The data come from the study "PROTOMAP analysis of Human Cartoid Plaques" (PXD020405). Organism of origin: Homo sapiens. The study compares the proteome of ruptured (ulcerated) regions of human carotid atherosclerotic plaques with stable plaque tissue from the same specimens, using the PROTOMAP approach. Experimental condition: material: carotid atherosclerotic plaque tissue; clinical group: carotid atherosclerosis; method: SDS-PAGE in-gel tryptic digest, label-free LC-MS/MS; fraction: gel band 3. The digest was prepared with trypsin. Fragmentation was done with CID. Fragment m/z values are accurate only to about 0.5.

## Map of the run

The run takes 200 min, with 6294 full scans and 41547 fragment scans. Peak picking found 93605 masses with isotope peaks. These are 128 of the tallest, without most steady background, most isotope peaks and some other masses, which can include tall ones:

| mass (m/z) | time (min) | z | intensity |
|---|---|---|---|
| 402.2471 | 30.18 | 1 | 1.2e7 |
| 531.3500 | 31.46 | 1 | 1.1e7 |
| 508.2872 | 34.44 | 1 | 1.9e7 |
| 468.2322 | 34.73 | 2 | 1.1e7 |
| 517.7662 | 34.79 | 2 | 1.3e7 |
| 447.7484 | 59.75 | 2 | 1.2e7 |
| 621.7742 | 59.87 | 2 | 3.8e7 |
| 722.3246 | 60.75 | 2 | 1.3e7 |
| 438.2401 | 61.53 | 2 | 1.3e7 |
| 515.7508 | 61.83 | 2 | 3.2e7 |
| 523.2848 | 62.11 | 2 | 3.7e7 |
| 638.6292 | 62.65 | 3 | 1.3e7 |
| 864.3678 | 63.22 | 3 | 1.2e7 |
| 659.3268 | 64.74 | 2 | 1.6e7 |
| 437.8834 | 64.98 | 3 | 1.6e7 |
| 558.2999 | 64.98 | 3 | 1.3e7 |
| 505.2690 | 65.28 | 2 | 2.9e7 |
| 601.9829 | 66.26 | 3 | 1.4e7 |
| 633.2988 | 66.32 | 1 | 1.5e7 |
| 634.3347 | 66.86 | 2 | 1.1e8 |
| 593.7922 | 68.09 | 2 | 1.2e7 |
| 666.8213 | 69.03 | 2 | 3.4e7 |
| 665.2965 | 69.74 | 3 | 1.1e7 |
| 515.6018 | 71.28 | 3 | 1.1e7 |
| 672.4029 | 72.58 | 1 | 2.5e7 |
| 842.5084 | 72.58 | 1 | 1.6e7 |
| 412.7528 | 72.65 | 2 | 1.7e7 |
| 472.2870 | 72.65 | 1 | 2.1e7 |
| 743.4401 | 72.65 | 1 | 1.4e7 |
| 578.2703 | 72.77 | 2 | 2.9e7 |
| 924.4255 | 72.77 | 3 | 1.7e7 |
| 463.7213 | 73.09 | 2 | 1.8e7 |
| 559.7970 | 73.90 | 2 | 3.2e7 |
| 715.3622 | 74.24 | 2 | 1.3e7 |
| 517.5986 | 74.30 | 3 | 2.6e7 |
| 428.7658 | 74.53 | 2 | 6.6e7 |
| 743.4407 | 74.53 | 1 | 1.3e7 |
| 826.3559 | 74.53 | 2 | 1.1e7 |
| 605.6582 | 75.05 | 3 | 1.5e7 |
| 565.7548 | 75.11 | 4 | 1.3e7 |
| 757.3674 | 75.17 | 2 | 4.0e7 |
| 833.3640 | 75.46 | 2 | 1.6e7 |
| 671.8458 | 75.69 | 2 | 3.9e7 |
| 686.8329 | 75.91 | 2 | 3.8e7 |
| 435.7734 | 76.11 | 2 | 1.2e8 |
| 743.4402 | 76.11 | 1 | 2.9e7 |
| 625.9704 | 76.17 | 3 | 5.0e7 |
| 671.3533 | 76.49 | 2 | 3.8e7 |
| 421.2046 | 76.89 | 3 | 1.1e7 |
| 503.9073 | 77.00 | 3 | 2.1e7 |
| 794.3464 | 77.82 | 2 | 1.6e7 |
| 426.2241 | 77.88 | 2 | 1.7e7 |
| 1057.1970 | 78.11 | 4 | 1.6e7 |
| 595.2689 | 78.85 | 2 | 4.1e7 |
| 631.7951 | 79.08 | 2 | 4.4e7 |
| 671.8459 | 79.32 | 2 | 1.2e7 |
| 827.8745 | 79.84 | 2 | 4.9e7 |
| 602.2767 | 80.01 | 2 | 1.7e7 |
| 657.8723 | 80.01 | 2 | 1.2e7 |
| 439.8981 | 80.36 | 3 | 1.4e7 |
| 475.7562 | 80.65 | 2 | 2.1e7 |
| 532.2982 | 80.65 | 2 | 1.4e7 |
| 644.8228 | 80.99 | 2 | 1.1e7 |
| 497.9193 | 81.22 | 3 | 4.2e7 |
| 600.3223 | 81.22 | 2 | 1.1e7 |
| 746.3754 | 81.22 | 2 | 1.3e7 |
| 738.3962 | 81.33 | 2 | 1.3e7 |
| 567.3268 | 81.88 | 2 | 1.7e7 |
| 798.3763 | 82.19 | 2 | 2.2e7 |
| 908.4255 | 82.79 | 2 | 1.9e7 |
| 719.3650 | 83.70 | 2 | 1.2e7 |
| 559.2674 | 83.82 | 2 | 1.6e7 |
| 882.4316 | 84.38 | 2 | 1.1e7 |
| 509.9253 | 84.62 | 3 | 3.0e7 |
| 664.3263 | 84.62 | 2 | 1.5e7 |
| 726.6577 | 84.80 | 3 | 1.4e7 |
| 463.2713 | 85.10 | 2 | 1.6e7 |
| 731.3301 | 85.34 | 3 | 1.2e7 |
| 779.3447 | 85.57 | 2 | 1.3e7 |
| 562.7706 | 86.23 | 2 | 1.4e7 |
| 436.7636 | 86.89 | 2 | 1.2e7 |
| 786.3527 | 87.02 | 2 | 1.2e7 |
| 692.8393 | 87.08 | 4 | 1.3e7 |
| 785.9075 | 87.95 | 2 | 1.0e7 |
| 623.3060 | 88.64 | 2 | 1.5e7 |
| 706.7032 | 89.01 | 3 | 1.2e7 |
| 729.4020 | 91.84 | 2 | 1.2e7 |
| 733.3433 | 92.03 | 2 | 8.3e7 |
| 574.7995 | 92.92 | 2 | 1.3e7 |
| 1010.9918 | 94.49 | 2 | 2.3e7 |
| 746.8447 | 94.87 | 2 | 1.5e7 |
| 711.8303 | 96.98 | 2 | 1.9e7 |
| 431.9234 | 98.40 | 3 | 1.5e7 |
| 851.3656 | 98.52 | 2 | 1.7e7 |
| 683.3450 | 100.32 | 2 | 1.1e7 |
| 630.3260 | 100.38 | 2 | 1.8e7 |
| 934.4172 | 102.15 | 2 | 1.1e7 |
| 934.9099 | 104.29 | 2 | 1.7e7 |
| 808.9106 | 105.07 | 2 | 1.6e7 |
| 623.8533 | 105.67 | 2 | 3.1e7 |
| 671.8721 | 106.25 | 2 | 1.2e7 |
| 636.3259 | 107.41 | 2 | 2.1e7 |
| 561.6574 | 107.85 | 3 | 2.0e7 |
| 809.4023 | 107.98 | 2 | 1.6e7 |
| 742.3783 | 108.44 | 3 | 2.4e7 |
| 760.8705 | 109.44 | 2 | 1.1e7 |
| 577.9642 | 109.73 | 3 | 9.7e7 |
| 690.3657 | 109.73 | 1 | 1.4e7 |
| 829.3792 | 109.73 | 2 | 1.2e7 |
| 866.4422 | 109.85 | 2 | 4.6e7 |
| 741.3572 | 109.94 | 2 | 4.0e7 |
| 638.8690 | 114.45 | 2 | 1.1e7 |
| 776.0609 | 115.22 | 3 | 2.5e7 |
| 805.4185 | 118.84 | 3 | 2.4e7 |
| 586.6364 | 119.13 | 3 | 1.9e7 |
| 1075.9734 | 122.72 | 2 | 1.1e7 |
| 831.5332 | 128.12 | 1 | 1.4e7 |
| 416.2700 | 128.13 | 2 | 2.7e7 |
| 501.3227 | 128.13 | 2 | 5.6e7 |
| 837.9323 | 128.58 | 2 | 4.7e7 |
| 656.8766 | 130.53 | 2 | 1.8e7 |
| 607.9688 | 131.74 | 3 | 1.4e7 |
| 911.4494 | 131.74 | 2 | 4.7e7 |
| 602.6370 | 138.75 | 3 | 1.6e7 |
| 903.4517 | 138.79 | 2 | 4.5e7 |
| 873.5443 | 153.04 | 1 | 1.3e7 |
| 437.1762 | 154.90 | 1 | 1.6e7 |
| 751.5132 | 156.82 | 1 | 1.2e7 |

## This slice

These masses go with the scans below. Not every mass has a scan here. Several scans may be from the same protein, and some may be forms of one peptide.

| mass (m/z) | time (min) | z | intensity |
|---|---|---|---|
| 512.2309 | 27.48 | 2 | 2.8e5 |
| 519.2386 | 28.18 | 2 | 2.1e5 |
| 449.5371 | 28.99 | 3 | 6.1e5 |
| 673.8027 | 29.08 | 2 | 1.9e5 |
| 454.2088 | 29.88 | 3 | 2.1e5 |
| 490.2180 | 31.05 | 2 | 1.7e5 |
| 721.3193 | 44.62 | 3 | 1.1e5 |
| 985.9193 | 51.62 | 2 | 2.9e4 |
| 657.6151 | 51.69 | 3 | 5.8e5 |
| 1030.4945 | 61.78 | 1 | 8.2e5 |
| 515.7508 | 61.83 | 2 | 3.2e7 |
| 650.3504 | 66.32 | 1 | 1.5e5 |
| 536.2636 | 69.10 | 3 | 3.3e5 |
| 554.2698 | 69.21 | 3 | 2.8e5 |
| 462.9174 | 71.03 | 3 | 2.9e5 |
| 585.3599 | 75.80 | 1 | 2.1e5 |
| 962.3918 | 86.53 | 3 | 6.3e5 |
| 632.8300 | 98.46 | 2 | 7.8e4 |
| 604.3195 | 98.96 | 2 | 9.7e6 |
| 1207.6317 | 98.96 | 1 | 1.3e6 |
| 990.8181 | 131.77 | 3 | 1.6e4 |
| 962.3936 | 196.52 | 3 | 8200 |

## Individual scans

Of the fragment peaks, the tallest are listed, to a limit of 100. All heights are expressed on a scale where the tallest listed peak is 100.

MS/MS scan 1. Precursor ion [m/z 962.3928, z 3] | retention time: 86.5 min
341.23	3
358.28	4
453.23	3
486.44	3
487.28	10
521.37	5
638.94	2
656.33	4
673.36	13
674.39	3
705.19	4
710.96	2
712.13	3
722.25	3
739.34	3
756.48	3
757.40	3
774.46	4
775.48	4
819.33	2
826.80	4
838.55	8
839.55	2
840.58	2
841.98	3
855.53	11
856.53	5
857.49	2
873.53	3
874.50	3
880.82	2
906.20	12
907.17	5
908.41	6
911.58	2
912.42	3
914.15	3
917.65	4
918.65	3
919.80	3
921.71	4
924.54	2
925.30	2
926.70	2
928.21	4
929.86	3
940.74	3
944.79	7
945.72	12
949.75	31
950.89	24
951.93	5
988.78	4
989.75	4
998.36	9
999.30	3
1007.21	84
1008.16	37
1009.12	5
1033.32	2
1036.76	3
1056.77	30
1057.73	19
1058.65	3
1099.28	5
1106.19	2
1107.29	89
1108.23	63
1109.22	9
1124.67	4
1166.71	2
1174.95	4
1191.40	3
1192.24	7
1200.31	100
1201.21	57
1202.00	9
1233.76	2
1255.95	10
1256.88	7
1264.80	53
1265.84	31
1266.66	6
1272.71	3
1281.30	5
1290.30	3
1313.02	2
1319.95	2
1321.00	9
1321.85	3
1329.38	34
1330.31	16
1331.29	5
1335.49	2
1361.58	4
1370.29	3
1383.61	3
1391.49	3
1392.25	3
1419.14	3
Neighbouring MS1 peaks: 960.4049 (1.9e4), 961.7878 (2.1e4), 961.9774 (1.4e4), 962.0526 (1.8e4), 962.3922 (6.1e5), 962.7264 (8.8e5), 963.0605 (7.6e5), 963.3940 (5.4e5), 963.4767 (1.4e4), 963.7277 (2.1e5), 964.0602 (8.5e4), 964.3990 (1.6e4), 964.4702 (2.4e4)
Best match: NNEEWTVDSC[+57.0215]TEC[+71.0371]HC[+57.0215]QNSVTIC[+57.0215]K
Match confidence: 0.60
Source protein: Thrombospondin-1 (THBS1, P07996), if the peptide is right
Peak annotations: 358.28: b3, 487.28: b4, 521.37: y4, 673.36: b5, 674.39: b5 isotope, 710.96: y11^2, 774.46: b6, 775.48: y12^2, 855.53: b7-18, 856.53: b7-18 isotope, 873.53: b7, 906.20: y14^2, 949.75: y15^2 or y8, 998.36: y16-18^2 or y16-17^2, 1007.21: y16^2, 1056.77: y17^2, 1107.29: y18^2, 1200.31: y19^2, 1255.95: y20-18^2 or y20-17^2, 1264.80: y20^2, 1329.38: y21^2

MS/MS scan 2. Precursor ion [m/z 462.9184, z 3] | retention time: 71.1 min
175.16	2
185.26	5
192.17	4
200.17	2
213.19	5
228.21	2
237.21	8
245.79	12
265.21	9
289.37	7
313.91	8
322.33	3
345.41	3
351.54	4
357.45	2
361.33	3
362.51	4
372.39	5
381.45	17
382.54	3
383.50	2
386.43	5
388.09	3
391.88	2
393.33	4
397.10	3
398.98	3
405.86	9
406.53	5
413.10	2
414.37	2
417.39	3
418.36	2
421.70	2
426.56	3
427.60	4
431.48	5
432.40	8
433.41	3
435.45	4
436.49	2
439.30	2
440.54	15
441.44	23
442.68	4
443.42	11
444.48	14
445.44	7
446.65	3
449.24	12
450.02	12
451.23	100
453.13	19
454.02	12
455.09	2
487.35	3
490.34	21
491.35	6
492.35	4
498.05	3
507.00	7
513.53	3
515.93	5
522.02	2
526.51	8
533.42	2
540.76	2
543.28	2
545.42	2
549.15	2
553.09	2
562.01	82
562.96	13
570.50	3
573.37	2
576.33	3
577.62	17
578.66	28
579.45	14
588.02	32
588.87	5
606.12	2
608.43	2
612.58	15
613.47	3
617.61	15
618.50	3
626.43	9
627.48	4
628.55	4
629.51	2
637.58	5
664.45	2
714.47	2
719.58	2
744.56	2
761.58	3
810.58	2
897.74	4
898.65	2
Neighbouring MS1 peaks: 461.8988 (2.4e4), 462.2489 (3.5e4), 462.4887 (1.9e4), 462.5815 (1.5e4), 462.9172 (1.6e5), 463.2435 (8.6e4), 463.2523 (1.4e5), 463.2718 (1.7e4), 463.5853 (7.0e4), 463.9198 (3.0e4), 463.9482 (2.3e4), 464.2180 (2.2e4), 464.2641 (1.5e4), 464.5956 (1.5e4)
Best match: no peptide assigned

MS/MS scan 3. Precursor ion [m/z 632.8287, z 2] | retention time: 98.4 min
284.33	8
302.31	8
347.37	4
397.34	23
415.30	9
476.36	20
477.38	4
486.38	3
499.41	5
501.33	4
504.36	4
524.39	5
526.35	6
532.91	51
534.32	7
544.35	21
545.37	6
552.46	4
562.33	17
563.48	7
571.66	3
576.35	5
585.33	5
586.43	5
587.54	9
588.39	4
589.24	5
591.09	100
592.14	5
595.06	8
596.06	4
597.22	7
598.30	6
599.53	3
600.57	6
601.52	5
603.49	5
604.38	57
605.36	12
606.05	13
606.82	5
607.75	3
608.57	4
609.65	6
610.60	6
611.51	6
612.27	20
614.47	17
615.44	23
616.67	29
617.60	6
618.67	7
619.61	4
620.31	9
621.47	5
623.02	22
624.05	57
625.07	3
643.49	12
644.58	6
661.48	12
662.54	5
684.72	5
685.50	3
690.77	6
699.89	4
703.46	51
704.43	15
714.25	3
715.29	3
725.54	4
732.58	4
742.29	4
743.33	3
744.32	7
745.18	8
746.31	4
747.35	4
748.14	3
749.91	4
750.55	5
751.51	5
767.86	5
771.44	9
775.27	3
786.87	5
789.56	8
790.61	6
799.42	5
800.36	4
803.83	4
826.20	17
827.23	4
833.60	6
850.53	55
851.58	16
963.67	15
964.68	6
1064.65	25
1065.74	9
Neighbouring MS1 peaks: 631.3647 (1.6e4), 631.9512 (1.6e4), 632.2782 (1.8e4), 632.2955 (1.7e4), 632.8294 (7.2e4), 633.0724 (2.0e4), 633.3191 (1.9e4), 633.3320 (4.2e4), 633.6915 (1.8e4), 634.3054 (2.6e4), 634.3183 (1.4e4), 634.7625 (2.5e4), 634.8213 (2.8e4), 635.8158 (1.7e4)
Best match: SITLFVQED[+57.0215]R
Match confidence: 0.45
Other candidates: SITLFVQE[+57.0215]DR, probability 0.25
The peaks do not settle the modification site.
Source protein: Thrombospondin-1 (THBS1, P07996), if the peptide is right
Peak annotations (first sequence): 284.33: b3-18, 302.31: b3, 347.37: y2, 397.34: b4-18, 415.30: b4, 476.36: y3, 477.38: y3 isotope, 532.91: y8^2, 544.35: b5-18, 545.37: b5-18 isotope, 562.33: b5, 563.48: b5 isotope, 604.38: y4, 605.36: y4 isotope, 624.05: p-18^2, 643.49: b6-18, 644.58: b6-18 isotope, 661.48: b6, 662.54: b6 isotope, 703.46: y5, 704.43: y5 isotope, 789.56: b7, 850.53: y6, 851.58: y6 isotope, 963.67: y7, 964.68: y7 isotope, 1064.65: y8, 1065.74: y8 isotope

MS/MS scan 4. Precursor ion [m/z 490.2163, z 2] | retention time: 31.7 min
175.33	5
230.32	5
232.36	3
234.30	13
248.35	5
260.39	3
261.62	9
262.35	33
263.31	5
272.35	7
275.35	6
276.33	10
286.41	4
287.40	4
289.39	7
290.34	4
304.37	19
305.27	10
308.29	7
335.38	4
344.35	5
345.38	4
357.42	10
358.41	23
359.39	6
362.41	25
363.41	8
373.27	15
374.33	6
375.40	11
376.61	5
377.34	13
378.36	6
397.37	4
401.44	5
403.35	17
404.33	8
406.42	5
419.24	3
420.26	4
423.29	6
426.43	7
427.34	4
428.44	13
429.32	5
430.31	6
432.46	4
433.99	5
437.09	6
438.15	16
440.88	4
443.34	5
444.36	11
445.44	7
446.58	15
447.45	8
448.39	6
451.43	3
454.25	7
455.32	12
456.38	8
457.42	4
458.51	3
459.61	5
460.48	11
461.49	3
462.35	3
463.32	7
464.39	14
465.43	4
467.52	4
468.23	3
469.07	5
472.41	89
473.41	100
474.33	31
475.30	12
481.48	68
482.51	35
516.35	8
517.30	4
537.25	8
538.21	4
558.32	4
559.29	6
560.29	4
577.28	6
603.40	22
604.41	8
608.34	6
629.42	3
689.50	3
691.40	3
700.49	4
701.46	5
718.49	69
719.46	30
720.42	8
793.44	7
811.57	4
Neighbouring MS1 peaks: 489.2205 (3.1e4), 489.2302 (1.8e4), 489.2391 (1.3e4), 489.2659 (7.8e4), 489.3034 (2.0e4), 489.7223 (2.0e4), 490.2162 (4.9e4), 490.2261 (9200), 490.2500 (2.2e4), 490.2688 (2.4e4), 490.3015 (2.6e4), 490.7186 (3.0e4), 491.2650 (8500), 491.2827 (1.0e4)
Best match: SC[+71.0371]DSLNNR
Match confidence: 0.75
Source protein: Thrombospondin-1 (THBS1, P07996), if the peptide is right
Peak annotations: 175.33: y1, 234.30: a2, 262.35: b2, 289.39: y2, 377.34: b3, 403.35: y3, 464.39: b4, 465.43: b4 isotope, 481.48: p-18^2, 516.35: y4, 603.40: y5, 604.41: y5 isotope, 691.40: b6, 700.49: y6-18, 718.49: y6, 719.46: y6 isotope

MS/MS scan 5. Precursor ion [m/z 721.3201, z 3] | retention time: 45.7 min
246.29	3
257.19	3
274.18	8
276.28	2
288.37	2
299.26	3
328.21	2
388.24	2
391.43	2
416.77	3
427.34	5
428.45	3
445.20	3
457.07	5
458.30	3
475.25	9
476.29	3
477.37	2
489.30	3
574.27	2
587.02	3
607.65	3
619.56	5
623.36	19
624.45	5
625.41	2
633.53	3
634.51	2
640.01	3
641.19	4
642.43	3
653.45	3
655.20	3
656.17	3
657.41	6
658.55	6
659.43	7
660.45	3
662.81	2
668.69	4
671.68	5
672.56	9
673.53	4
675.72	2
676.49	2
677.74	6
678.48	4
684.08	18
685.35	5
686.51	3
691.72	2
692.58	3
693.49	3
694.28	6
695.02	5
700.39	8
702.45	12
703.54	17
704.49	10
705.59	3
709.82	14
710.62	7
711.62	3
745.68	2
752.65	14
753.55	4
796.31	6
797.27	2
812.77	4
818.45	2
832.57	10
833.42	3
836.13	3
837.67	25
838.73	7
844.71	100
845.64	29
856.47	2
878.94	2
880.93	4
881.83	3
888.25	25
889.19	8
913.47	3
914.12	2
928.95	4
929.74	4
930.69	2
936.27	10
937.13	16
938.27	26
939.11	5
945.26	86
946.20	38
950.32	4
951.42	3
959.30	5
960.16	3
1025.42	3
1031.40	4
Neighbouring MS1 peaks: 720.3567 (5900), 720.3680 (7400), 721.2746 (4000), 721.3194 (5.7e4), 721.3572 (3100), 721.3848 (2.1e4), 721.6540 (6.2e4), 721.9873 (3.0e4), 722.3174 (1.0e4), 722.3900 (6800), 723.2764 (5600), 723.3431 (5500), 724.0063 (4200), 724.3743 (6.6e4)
Best match: LC[+57.0215]NSPSPQM[+15.9949]NGKPC[+57.0215]EGE[+14.0157]AR
Match confidence: 0.45
Other candidates: LC[+57.0215]NSPSPQM[+15.9949]NGKPC[+57.0215]E[+14.0157]GEAR, probability 0.35; LC[+57.0215]NSPSPQM[+15.9949]NGK[+14.0157]PC[+57.0215]EGEAR, probability 0.05
The peaks do not settle the modification site.
Source protein: Thrombospondin-1 (THBS1, P07996)
Peak annotations (first sequence): 274.18: b2, 388.24: b3, 475.25: b4, 476.29: b4 isotope, 659.43: b6, 660.45: b6 isotope, 684.08: y18^3, 752.65: y13^2, 832.57: y7, 833.42: y7 isotope, 844.71: y15^2, 888.25: y16^2, 936.27: y17-18^2, 945.26: y17^2

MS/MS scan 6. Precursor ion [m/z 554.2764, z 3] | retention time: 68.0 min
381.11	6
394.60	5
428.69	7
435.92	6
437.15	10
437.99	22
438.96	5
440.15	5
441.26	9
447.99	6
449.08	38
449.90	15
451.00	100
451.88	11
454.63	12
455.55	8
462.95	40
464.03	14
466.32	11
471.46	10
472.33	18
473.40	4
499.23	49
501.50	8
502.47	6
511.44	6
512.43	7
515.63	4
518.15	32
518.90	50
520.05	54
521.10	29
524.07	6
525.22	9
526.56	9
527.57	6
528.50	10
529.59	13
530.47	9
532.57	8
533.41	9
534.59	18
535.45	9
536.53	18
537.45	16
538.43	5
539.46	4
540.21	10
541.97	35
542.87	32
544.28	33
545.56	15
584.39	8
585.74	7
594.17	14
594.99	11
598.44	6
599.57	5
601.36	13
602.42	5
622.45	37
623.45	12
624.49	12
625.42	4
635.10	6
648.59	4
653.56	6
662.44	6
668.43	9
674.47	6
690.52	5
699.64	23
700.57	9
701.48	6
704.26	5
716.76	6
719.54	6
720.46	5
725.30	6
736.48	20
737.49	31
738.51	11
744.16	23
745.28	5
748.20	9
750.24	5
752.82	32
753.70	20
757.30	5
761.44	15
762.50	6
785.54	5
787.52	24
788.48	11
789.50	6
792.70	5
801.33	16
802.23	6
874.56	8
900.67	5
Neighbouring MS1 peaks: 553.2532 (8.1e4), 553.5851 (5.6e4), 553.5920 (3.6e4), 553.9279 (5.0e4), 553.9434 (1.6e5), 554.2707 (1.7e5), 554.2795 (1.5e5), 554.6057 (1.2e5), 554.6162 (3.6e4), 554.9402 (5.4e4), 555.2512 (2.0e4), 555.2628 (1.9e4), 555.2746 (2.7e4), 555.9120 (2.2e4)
Best match: RPPLC[+57.0215]YHN[+0.9840]GVQYR
Match confidence: 0.90
Source protein: Thrombospondin-1 (THBS1, P07996)
Peak annotations: 437.99: y7^2 or y10^3, 462.95: b7^2, 466.32: y3, 622.45: y5, 623.45: y5 isotope, 737.49: y6, 738.51: y6 isotope, 744.16: b12^2, 752.82: y12^2, 787.52: b6, 788.48: b6 isotope, 874.56: y7

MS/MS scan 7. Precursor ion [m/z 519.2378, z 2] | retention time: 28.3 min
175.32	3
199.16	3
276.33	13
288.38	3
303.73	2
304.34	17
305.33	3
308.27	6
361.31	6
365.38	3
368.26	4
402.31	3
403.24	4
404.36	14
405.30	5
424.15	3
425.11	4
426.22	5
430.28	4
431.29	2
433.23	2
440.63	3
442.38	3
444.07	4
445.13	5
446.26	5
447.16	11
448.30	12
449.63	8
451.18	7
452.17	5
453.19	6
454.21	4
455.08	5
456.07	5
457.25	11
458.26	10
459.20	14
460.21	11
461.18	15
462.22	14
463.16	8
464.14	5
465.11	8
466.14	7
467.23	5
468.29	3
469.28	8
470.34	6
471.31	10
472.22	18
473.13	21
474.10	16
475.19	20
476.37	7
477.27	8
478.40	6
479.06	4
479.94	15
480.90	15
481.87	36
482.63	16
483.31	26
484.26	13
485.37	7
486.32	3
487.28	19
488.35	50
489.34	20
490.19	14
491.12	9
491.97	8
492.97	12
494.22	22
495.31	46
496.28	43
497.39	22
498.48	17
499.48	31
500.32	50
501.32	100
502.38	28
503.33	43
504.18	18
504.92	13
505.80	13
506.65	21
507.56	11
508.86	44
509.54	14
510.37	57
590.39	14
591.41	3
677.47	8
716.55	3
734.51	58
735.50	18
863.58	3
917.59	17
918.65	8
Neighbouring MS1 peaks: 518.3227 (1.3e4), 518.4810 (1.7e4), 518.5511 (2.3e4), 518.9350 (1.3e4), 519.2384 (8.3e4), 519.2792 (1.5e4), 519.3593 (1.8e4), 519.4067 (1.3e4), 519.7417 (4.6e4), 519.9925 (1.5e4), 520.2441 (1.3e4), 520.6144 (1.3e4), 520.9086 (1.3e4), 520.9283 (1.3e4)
Best match: C[+71.0371]EGSSVQTR
Match confidence: 0.40
Source protein: Thrombospondin-1 (THBS1, P07996), if the peptide is right
Peak annotations: 175.32: y1, 276.33: y2, 304.34: b2, 361.31: b3, 404.36: y3, 405.30: y3 isotope, 430.28: b4-18, 448.30: b4, 503.33: y4, 504.18: y4 isotope, 510.37: p-18^2, 590.39: y5, 591.41: y5 isotope, 677.47: y6, 716.55: y7-18, 734.51: y7, 735.50: y7 isotope

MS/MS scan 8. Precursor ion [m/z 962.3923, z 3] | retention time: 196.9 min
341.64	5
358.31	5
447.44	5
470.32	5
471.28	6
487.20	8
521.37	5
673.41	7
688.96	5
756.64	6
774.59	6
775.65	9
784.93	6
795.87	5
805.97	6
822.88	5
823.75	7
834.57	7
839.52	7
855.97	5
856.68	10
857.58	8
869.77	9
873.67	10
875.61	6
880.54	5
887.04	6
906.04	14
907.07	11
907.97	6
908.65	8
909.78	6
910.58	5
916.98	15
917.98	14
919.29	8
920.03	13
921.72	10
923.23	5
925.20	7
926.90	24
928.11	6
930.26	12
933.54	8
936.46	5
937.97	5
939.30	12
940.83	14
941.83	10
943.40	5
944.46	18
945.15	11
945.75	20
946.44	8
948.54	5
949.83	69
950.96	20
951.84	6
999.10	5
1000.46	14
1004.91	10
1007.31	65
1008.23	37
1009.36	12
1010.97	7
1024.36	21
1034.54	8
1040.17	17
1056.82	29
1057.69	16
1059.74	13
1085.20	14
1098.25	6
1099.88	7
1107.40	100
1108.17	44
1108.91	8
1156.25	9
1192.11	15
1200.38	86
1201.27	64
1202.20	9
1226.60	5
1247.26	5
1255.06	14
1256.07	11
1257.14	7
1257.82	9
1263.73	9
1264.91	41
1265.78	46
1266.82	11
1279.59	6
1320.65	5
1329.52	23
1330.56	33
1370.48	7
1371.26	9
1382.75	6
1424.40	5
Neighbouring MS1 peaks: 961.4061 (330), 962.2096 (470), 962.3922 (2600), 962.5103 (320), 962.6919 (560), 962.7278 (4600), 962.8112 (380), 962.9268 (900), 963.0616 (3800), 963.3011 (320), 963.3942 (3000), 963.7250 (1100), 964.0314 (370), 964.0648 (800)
Best match: NNEEWTVDSC[+57.0215]TE[+14.0157]C[+57.0215]HC[+57.0215]QNSVTIC[+57.0215]K
Match confidence: 0.30
Other candidates: NNEEWTVDSC[+57.0215]TEC[+57.0215]HC[+57.0215]QNSVTIC[+57.0215]K[+14.0157], probability 0.10
The peaks do not settle the modification site.
Source protein: Thrombospondin-1 (THBS1, P07996), if the peptide is right
Peak annotations (first sequence): 358.31: b3, 487.20: b4, 521.37: y4, 673.41: b5, 775.65: y12^2, 906.04: y14^2, 949.83: y15^2, 1007.31: y16^2, 1056.82: y17^2, 1107.40: y18^2, 1200.38: y19^2, 1264.91: y20^2, 1329.52: y21^2

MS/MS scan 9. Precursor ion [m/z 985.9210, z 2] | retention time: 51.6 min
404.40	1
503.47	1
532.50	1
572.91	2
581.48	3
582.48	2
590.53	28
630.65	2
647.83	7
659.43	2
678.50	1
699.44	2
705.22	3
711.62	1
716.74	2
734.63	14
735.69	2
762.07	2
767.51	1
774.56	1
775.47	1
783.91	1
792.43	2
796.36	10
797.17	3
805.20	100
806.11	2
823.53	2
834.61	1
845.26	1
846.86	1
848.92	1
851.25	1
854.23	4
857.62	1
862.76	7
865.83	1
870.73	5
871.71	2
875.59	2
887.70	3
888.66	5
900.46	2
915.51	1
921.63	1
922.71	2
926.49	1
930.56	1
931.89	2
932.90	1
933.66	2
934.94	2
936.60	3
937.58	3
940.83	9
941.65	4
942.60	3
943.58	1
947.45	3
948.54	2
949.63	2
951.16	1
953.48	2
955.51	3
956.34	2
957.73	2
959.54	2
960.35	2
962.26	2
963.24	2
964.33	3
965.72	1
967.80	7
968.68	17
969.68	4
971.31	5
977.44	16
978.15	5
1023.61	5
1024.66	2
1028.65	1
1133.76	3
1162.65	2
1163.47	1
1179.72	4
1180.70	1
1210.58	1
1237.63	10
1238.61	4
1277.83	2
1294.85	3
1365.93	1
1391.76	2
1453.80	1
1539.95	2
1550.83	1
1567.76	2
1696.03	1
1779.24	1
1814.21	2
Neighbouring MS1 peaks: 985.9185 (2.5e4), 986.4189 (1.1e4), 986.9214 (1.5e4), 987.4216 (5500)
Best match: SC[+57.0215]DSLNN[+0.9840]RC[+57.0215]EGSSVQTR
Match confidence: 0.90
Other candidates: SC[+57.0215]DSLN[+0.9840]NRC[+57.0215]EGSSVQTR, probability 0.05
The peaks do not settle the modification site.
Source protein: Thrombospondin-1 (THBS1, P07996)
Peak annotations (first sequence): 581.48: y10-18^2, 590.53: y5, 705.22: y12^2, 734.63: y7, 735.69: y7 isotope, 796.36: y14-18^2, 805.20: y14^2, 862.76: y15^2, 933.66: y16-18^2, 948.54: b8, 1023.61: y9, 1024.66: y9 isotope, 1179.72: y10, 1180.70: y10 isotope, 1237.63: b10, 1238.61: b10 isotope, 1294.85: y11, 1567.76: b14

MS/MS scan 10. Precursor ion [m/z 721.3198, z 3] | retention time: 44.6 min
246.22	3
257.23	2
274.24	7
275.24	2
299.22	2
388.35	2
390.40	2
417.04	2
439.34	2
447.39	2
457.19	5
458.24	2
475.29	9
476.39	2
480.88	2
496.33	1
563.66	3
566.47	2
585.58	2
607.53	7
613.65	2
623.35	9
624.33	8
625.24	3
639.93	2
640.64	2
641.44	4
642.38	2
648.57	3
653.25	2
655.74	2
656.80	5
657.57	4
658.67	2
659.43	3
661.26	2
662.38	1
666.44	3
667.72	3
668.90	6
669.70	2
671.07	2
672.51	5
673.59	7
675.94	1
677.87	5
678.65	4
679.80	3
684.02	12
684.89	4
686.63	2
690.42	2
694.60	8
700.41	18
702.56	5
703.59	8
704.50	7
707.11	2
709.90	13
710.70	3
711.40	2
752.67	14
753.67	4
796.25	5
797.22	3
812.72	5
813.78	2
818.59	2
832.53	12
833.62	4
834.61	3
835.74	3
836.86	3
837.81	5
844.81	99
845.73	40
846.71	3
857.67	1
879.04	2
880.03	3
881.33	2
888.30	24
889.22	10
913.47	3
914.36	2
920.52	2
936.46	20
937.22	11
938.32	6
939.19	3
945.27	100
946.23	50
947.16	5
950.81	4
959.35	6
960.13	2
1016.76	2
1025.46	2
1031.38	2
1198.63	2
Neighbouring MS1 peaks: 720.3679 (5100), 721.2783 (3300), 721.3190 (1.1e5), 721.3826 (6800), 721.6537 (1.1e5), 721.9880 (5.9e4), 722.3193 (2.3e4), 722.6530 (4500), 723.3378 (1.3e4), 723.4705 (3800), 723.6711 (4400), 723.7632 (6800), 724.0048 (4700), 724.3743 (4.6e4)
Best match: LC[+57.0215]NSPSPQM[+15.9949]NGKPC[+71.0371]EGEAR
Match confidence: 0.65
Source protein: Thrombospondin-1 (THBS1, P07996), if the peptide is right
Peak annotations: 274.24: b2, 388.35: b3, 475.29: b4, 476.39: b4 isotope, 639.93: y11^2, 659.43: b6, 684.02: y18^3, 752.67: y13^2, 832.53: y7, 833.62: y7 isotope, 844.81: y15^2, 888.30: y16^2, 945.27: y17^2

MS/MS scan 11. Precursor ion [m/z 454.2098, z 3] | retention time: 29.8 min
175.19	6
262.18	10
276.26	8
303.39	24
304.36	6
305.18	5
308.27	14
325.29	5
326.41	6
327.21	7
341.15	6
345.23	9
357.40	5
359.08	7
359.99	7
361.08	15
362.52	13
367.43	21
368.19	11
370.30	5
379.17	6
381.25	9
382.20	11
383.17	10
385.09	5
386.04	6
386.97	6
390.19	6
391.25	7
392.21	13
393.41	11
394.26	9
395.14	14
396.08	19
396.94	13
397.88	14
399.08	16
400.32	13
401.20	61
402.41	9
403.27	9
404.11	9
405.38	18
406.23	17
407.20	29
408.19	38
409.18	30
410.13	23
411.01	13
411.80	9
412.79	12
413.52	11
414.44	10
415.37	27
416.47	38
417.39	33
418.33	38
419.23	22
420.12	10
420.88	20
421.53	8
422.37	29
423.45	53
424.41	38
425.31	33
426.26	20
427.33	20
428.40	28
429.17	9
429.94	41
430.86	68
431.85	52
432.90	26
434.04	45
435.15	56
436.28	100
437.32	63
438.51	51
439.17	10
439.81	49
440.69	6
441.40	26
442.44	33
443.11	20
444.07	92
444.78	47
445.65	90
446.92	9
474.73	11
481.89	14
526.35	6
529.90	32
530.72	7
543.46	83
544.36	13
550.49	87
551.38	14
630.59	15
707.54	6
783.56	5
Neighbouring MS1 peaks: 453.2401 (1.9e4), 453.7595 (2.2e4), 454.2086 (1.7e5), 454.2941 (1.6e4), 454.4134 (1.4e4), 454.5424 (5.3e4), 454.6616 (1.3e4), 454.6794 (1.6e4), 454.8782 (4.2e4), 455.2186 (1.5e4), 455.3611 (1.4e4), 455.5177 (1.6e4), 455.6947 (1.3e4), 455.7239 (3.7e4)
Best match: no reliable match

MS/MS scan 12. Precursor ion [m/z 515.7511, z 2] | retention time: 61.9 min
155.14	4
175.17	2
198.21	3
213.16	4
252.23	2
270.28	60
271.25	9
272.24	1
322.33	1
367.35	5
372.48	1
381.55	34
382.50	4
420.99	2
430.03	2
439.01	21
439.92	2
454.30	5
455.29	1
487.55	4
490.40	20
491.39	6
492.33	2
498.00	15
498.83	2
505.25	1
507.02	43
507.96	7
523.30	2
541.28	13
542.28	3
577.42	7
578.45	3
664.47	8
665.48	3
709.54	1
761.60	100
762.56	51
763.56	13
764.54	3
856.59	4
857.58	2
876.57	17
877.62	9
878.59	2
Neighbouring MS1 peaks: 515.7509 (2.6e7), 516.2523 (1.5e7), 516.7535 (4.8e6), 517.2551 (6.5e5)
Best match: GPDPSSPAFR
Match confidence: 0.99
Source protein: Thrombospondin-1 (THBS1, P07996)
Peak annotations: 155.14: b2, 252.23: b3-18, 270.28: b3, 322.33: y2, 367.35: b4, 381.55: y7^2, 439.01: y8^2, 454.30: b5, 455.29: b5 isotope, 487.55: y9^2, 490.40: y4, 491.39: y4 isotope, 507.02: p-18^2, 523.30: b6-18, 541.28: b6, 542.28: b6 isotope, 577.42: y5, 578.45: y5 isotope, 664.47: y6, 665.48: y6 isotope, 761.60: y7, 762.56: y7 isotope, 856.59: b9, 857.58: b9 isotope, 876.57: y8, 877.62: y8 isotope

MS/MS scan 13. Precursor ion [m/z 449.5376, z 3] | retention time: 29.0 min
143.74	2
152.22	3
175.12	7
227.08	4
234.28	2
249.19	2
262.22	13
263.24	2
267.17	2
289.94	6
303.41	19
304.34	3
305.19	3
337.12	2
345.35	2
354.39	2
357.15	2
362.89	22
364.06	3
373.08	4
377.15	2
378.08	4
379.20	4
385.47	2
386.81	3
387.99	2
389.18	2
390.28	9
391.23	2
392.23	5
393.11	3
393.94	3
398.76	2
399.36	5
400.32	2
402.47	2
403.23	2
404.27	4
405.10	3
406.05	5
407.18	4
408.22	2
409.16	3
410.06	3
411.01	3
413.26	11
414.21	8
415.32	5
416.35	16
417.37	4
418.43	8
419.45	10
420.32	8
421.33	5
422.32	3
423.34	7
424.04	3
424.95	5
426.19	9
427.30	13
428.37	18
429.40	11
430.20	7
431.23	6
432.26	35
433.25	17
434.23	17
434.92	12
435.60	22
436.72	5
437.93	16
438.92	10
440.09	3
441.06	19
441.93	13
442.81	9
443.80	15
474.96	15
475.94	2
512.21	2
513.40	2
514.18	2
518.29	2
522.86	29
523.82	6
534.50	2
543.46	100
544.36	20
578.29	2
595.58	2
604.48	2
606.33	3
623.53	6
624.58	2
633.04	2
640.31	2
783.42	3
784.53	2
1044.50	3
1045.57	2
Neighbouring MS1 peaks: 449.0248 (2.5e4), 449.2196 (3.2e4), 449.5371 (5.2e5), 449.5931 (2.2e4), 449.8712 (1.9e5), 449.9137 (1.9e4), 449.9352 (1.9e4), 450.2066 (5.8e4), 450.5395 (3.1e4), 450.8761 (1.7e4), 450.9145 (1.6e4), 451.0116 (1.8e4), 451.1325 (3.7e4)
Best match: TC[+57.0215]HIQEC[+57.0215]DKR
Match confidence: 0.99
Source protein: Thrombospondin-1 (THBS1, P07996)
Peak annotations: 175.12: y1, 262.22: b2, 303.41: y2, 362.89: y8^3, 443.80: p-18^3, 474.96: y7^2, 512.21: b4, 522.86: b8^2, 543.46: y8^2, 640.31: b5, 1044.50: b8, 1045.57: b8 isotope

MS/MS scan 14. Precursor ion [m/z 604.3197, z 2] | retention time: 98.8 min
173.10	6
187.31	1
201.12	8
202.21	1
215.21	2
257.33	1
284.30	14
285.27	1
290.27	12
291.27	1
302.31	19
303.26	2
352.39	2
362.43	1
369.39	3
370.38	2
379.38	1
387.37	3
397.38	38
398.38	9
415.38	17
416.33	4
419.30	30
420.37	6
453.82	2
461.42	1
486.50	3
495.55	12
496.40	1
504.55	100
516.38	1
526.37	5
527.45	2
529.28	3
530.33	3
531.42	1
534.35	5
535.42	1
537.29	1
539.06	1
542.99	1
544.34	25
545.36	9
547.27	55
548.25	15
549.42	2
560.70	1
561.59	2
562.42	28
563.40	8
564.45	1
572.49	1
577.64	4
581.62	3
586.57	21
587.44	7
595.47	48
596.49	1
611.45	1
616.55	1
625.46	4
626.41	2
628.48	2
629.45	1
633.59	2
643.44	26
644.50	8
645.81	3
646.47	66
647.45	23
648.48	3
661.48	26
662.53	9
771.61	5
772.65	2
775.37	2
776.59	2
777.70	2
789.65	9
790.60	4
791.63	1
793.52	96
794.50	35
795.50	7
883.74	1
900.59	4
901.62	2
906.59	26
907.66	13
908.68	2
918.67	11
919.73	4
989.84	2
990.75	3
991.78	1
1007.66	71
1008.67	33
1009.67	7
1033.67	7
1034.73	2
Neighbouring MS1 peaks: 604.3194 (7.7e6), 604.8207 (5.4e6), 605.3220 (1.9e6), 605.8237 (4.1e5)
Best match: SITLFVQEDR
Match confidence: 0.99
Source protein: Thrombospondin-1 (THBS1, P07996)
Peak annotations: 201.12: b2, 284.30: b3-18, 290.27: y2, 302.31: b3, 387.37: a4, 397.38: b4-18 or y6^2, 415.38: b4, 416.33: b4 isotope, 419.30: y3, 420.37: y3 isotope, 495.55: y8-18^2, 504.55: y8^2, 529.28: y4-18, 544.34: b5-18, 545.36: b5-18 isotope, 547.27: y4, 548.25: y4 isotope, 562.42: b5, 563.40: b5 isotope, 595.47: p-18^2, 628.48: y5-18, 643.44: b6-18, 644.50: b6-18 isotope, 646.47: y5, 647.45: y5 isotope, 661.48: b6, 662.53: b6 isotope, 771.61: b7-18, 789.65: b7, 790.60: b7 isotope, 793.52: y6, 794.50: y6 isotope, 900.59: b8-18, 906.59: y7, 907.66: y7 isotope, 918.67: b8, 919.73: b8 isotope, 1007.66: y8, 1008.67: y8 isotope, 1033.67: b9, 1034.73: b9 isotope

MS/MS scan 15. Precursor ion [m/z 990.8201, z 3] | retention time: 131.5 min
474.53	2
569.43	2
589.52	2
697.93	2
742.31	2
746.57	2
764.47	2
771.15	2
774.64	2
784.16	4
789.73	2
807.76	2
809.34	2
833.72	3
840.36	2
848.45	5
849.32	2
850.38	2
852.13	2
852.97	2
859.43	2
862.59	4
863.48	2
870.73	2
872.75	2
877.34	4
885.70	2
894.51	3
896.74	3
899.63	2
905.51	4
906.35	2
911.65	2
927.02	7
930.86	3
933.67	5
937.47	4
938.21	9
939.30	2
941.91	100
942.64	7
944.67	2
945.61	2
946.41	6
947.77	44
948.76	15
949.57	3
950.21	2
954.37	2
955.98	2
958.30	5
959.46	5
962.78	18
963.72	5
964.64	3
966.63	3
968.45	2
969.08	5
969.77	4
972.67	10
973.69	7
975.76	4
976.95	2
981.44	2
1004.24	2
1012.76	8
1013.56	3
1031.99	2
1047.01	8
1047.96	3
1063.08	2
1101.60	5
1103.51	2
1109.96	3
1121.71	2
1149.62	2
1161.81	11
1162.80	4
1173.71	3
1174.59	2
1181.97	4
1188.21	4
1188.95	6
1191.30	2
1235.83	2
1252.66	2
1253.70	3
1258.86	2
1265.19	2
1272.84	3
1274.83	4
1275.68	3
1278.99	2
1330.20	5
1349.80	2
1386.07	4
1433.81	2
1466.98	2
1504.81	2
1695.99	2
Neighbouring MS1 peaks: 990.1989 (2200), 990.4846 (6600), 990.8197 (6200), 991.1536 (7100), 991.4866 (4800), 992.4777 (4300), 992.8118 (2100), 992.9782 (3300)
Best match: AQLYIDC[+57.0215]EKMENAELDVPIQSVFTR picked at isotope +1
Match confidence: 0.60
Other candidates: AQLYIDC[+57.0215]EKMEN[+0.9840]AELDVPIQSVFTR, probability 0.10
The 1 Da shift has two readings: isotope or deamidation.
Source protein: Thrombospondin-1 (THBS1, P07996), if the peptide is right
Peak annotations (first sequence): 784.16: b13^2, 947.77: y8, 948.76: y8 isotope, 962.78: b16^2, 1047.01: y9, 1047.96: y9 isotope, 1161.81: y10, 1162.80: y10 isotope, 1191.30: y20^2, 1252.66: b10, 1274.83: y11, 1275.68: y11 isotope

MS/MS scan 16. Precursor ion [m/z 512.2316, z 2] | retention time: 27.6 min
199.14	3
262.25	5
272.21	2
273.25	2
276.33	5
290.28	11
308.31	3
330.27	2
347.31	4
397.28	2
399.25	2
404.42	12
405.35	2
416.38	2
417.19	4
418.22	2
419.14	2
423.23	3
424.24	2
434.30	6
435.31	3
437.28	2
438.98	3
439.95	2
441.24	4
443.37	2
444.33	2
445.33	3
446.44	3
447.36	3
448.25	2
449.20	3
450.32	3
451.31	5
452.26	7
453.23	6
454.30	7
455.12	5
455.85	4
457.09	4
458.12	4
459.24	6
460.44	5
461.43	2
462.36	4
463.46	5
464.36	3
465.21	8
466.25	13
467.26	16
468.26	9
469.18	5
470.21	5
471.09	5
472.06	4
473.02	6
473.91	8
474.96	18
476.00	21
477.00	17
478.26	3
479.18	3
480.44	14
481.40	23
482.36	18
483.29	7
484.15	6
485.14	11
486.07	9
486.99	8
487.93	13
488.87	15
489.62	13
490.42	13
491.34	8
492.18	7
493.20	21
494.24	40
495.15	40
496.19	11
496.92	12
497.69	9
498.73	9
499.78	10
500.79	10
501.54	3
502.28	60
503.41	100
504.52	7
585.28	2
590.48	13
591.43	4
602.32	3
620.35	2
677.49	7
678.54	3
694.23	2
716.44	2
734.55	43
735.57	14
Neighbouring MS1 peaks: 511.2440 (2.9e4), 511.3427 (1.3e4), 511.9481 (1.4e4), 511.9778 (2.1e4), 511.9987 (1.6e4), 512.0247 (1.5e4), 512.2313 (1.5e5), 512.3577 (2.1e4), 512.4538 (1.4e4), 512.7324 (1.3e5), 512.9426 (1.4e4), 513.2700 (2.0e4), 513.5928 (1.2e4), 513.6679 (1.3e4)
Compared with scan 9, this peptide measures about 947.38 Da lighter. Recurring here: scan 9's y5 and y7. Moved by the same mass: that scan's b10 to 290.28 (b2 here), b14 to 620.35 (b6 here).
Best match: C[+57.0215]EGSSVQTR
Match confidence: 0.99
Source protein: Thrombospondin-1 (THBS1, P07996)
Peak annotations: 262.25: a2, 272.21: b2-18, 276.33: y2, 290.28: b2, 347.31: b3, 404.42: y3, 405.35: y3 isotope, 434.30: b4, 590.48: y5, 591.43: y5 isotope, 602.32: b6-18, 620.35: b6, 677.49: y6, 678.54: y6 isotope, 734.55: y7, 735.57: y7 isotope

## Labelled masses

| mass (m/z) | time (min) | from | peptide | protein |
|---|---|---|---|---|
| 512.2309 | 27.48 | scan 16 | C[+57.0215]EGSSVQTR | THBS1 |
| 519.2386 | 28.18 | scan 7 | C[+71.0371]EGSSVQTR (only a guess) | THBS1, if the peptide is right |
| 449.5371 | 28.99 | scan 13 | TC[+57.0215]HIQEC[+57.0215]DKR | THBS1 |
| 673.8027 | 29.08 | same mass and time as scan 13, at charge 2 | TC[+57.0215]HIQEC[+57.0215]DKR | THBS1 |
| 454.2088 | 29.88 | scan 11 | unknown | - |
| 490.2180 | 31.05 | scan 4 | SC[+71.0371]DSLNNR (uncertain) | THBS1, if the peptide is right |
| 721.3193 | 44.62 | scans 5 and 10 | LC[+57.0215]NSPSPQM[+15.9949]NGKPC[+71.0371]EGEAR (uncertain) | THBS1, if the peptide is right |
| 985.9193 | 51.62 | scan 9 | SC[+57.0215]DSLNN[+0.9840]RC[+57.0215]EGSSVQTR (site uncertain) | THBS1 |
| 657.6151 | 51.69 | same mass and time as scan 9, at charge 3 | SC[+57.0215]DSLNN[+0.9840]RC[+57.0215]EGSSVQTR (site uncertain) | THBS1 |
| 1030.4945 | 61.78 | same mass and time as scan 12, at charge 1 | GPDPSSPAFR | THBS1 |
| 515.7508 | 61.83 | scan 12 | GPDPSSPAFR | THBS1 |
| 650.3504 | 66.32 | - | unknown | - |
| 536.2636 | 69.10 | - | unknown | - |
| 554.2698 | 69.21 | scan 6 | RPPLC[+57.0215]YHN[+0.9840]GVQYR | THBS1 |
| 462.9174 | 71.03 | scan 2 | unknown | - |
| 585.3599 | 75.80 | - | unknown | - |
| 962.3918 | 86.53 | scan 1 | NNEEWTVDSC[+57.0215]TEC[+71.0371]HC[+57.0215]QNSVTIC[+57.0215]K (uncertain) | THBS1, if the peptide is right |
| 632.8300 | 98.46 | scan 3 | SITLFVQED[+57.0215]R (only a guess) | THBS1, if the peptide is right |
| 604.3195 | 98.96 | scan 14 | SITLFVQEDR | THBS1 |
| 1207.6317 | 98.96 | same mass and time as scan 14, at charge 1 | SITLFVQEDR | THBS1 |
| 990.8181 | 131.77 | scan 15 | AQLYIDC[+57.0215]EKMENAELDVPIQSVFTR picked at isotope +1 (uncertain) | THBS1, if the peptide is right |
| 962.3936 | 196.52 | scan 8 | NNEEWTVDSC[+57.0215]TE[+14.0157]C[+57.0215]HC[+57.0215]QNSVTIC[+57.0215]K (only a guess) | THBS1, if the peptide is right |

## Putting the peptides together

- Scans 5, 6, 9, 12, 13, 14 and 16: 7 peptides of Thrombospondin-1 (THBS1, P07996). These scans cover residues 51-60, 155-164, 314-326, 405-431 and 461-479 of its 1170 residues. Scans 1, 3, 4, 7, 8, 10 and 15 may belong here too.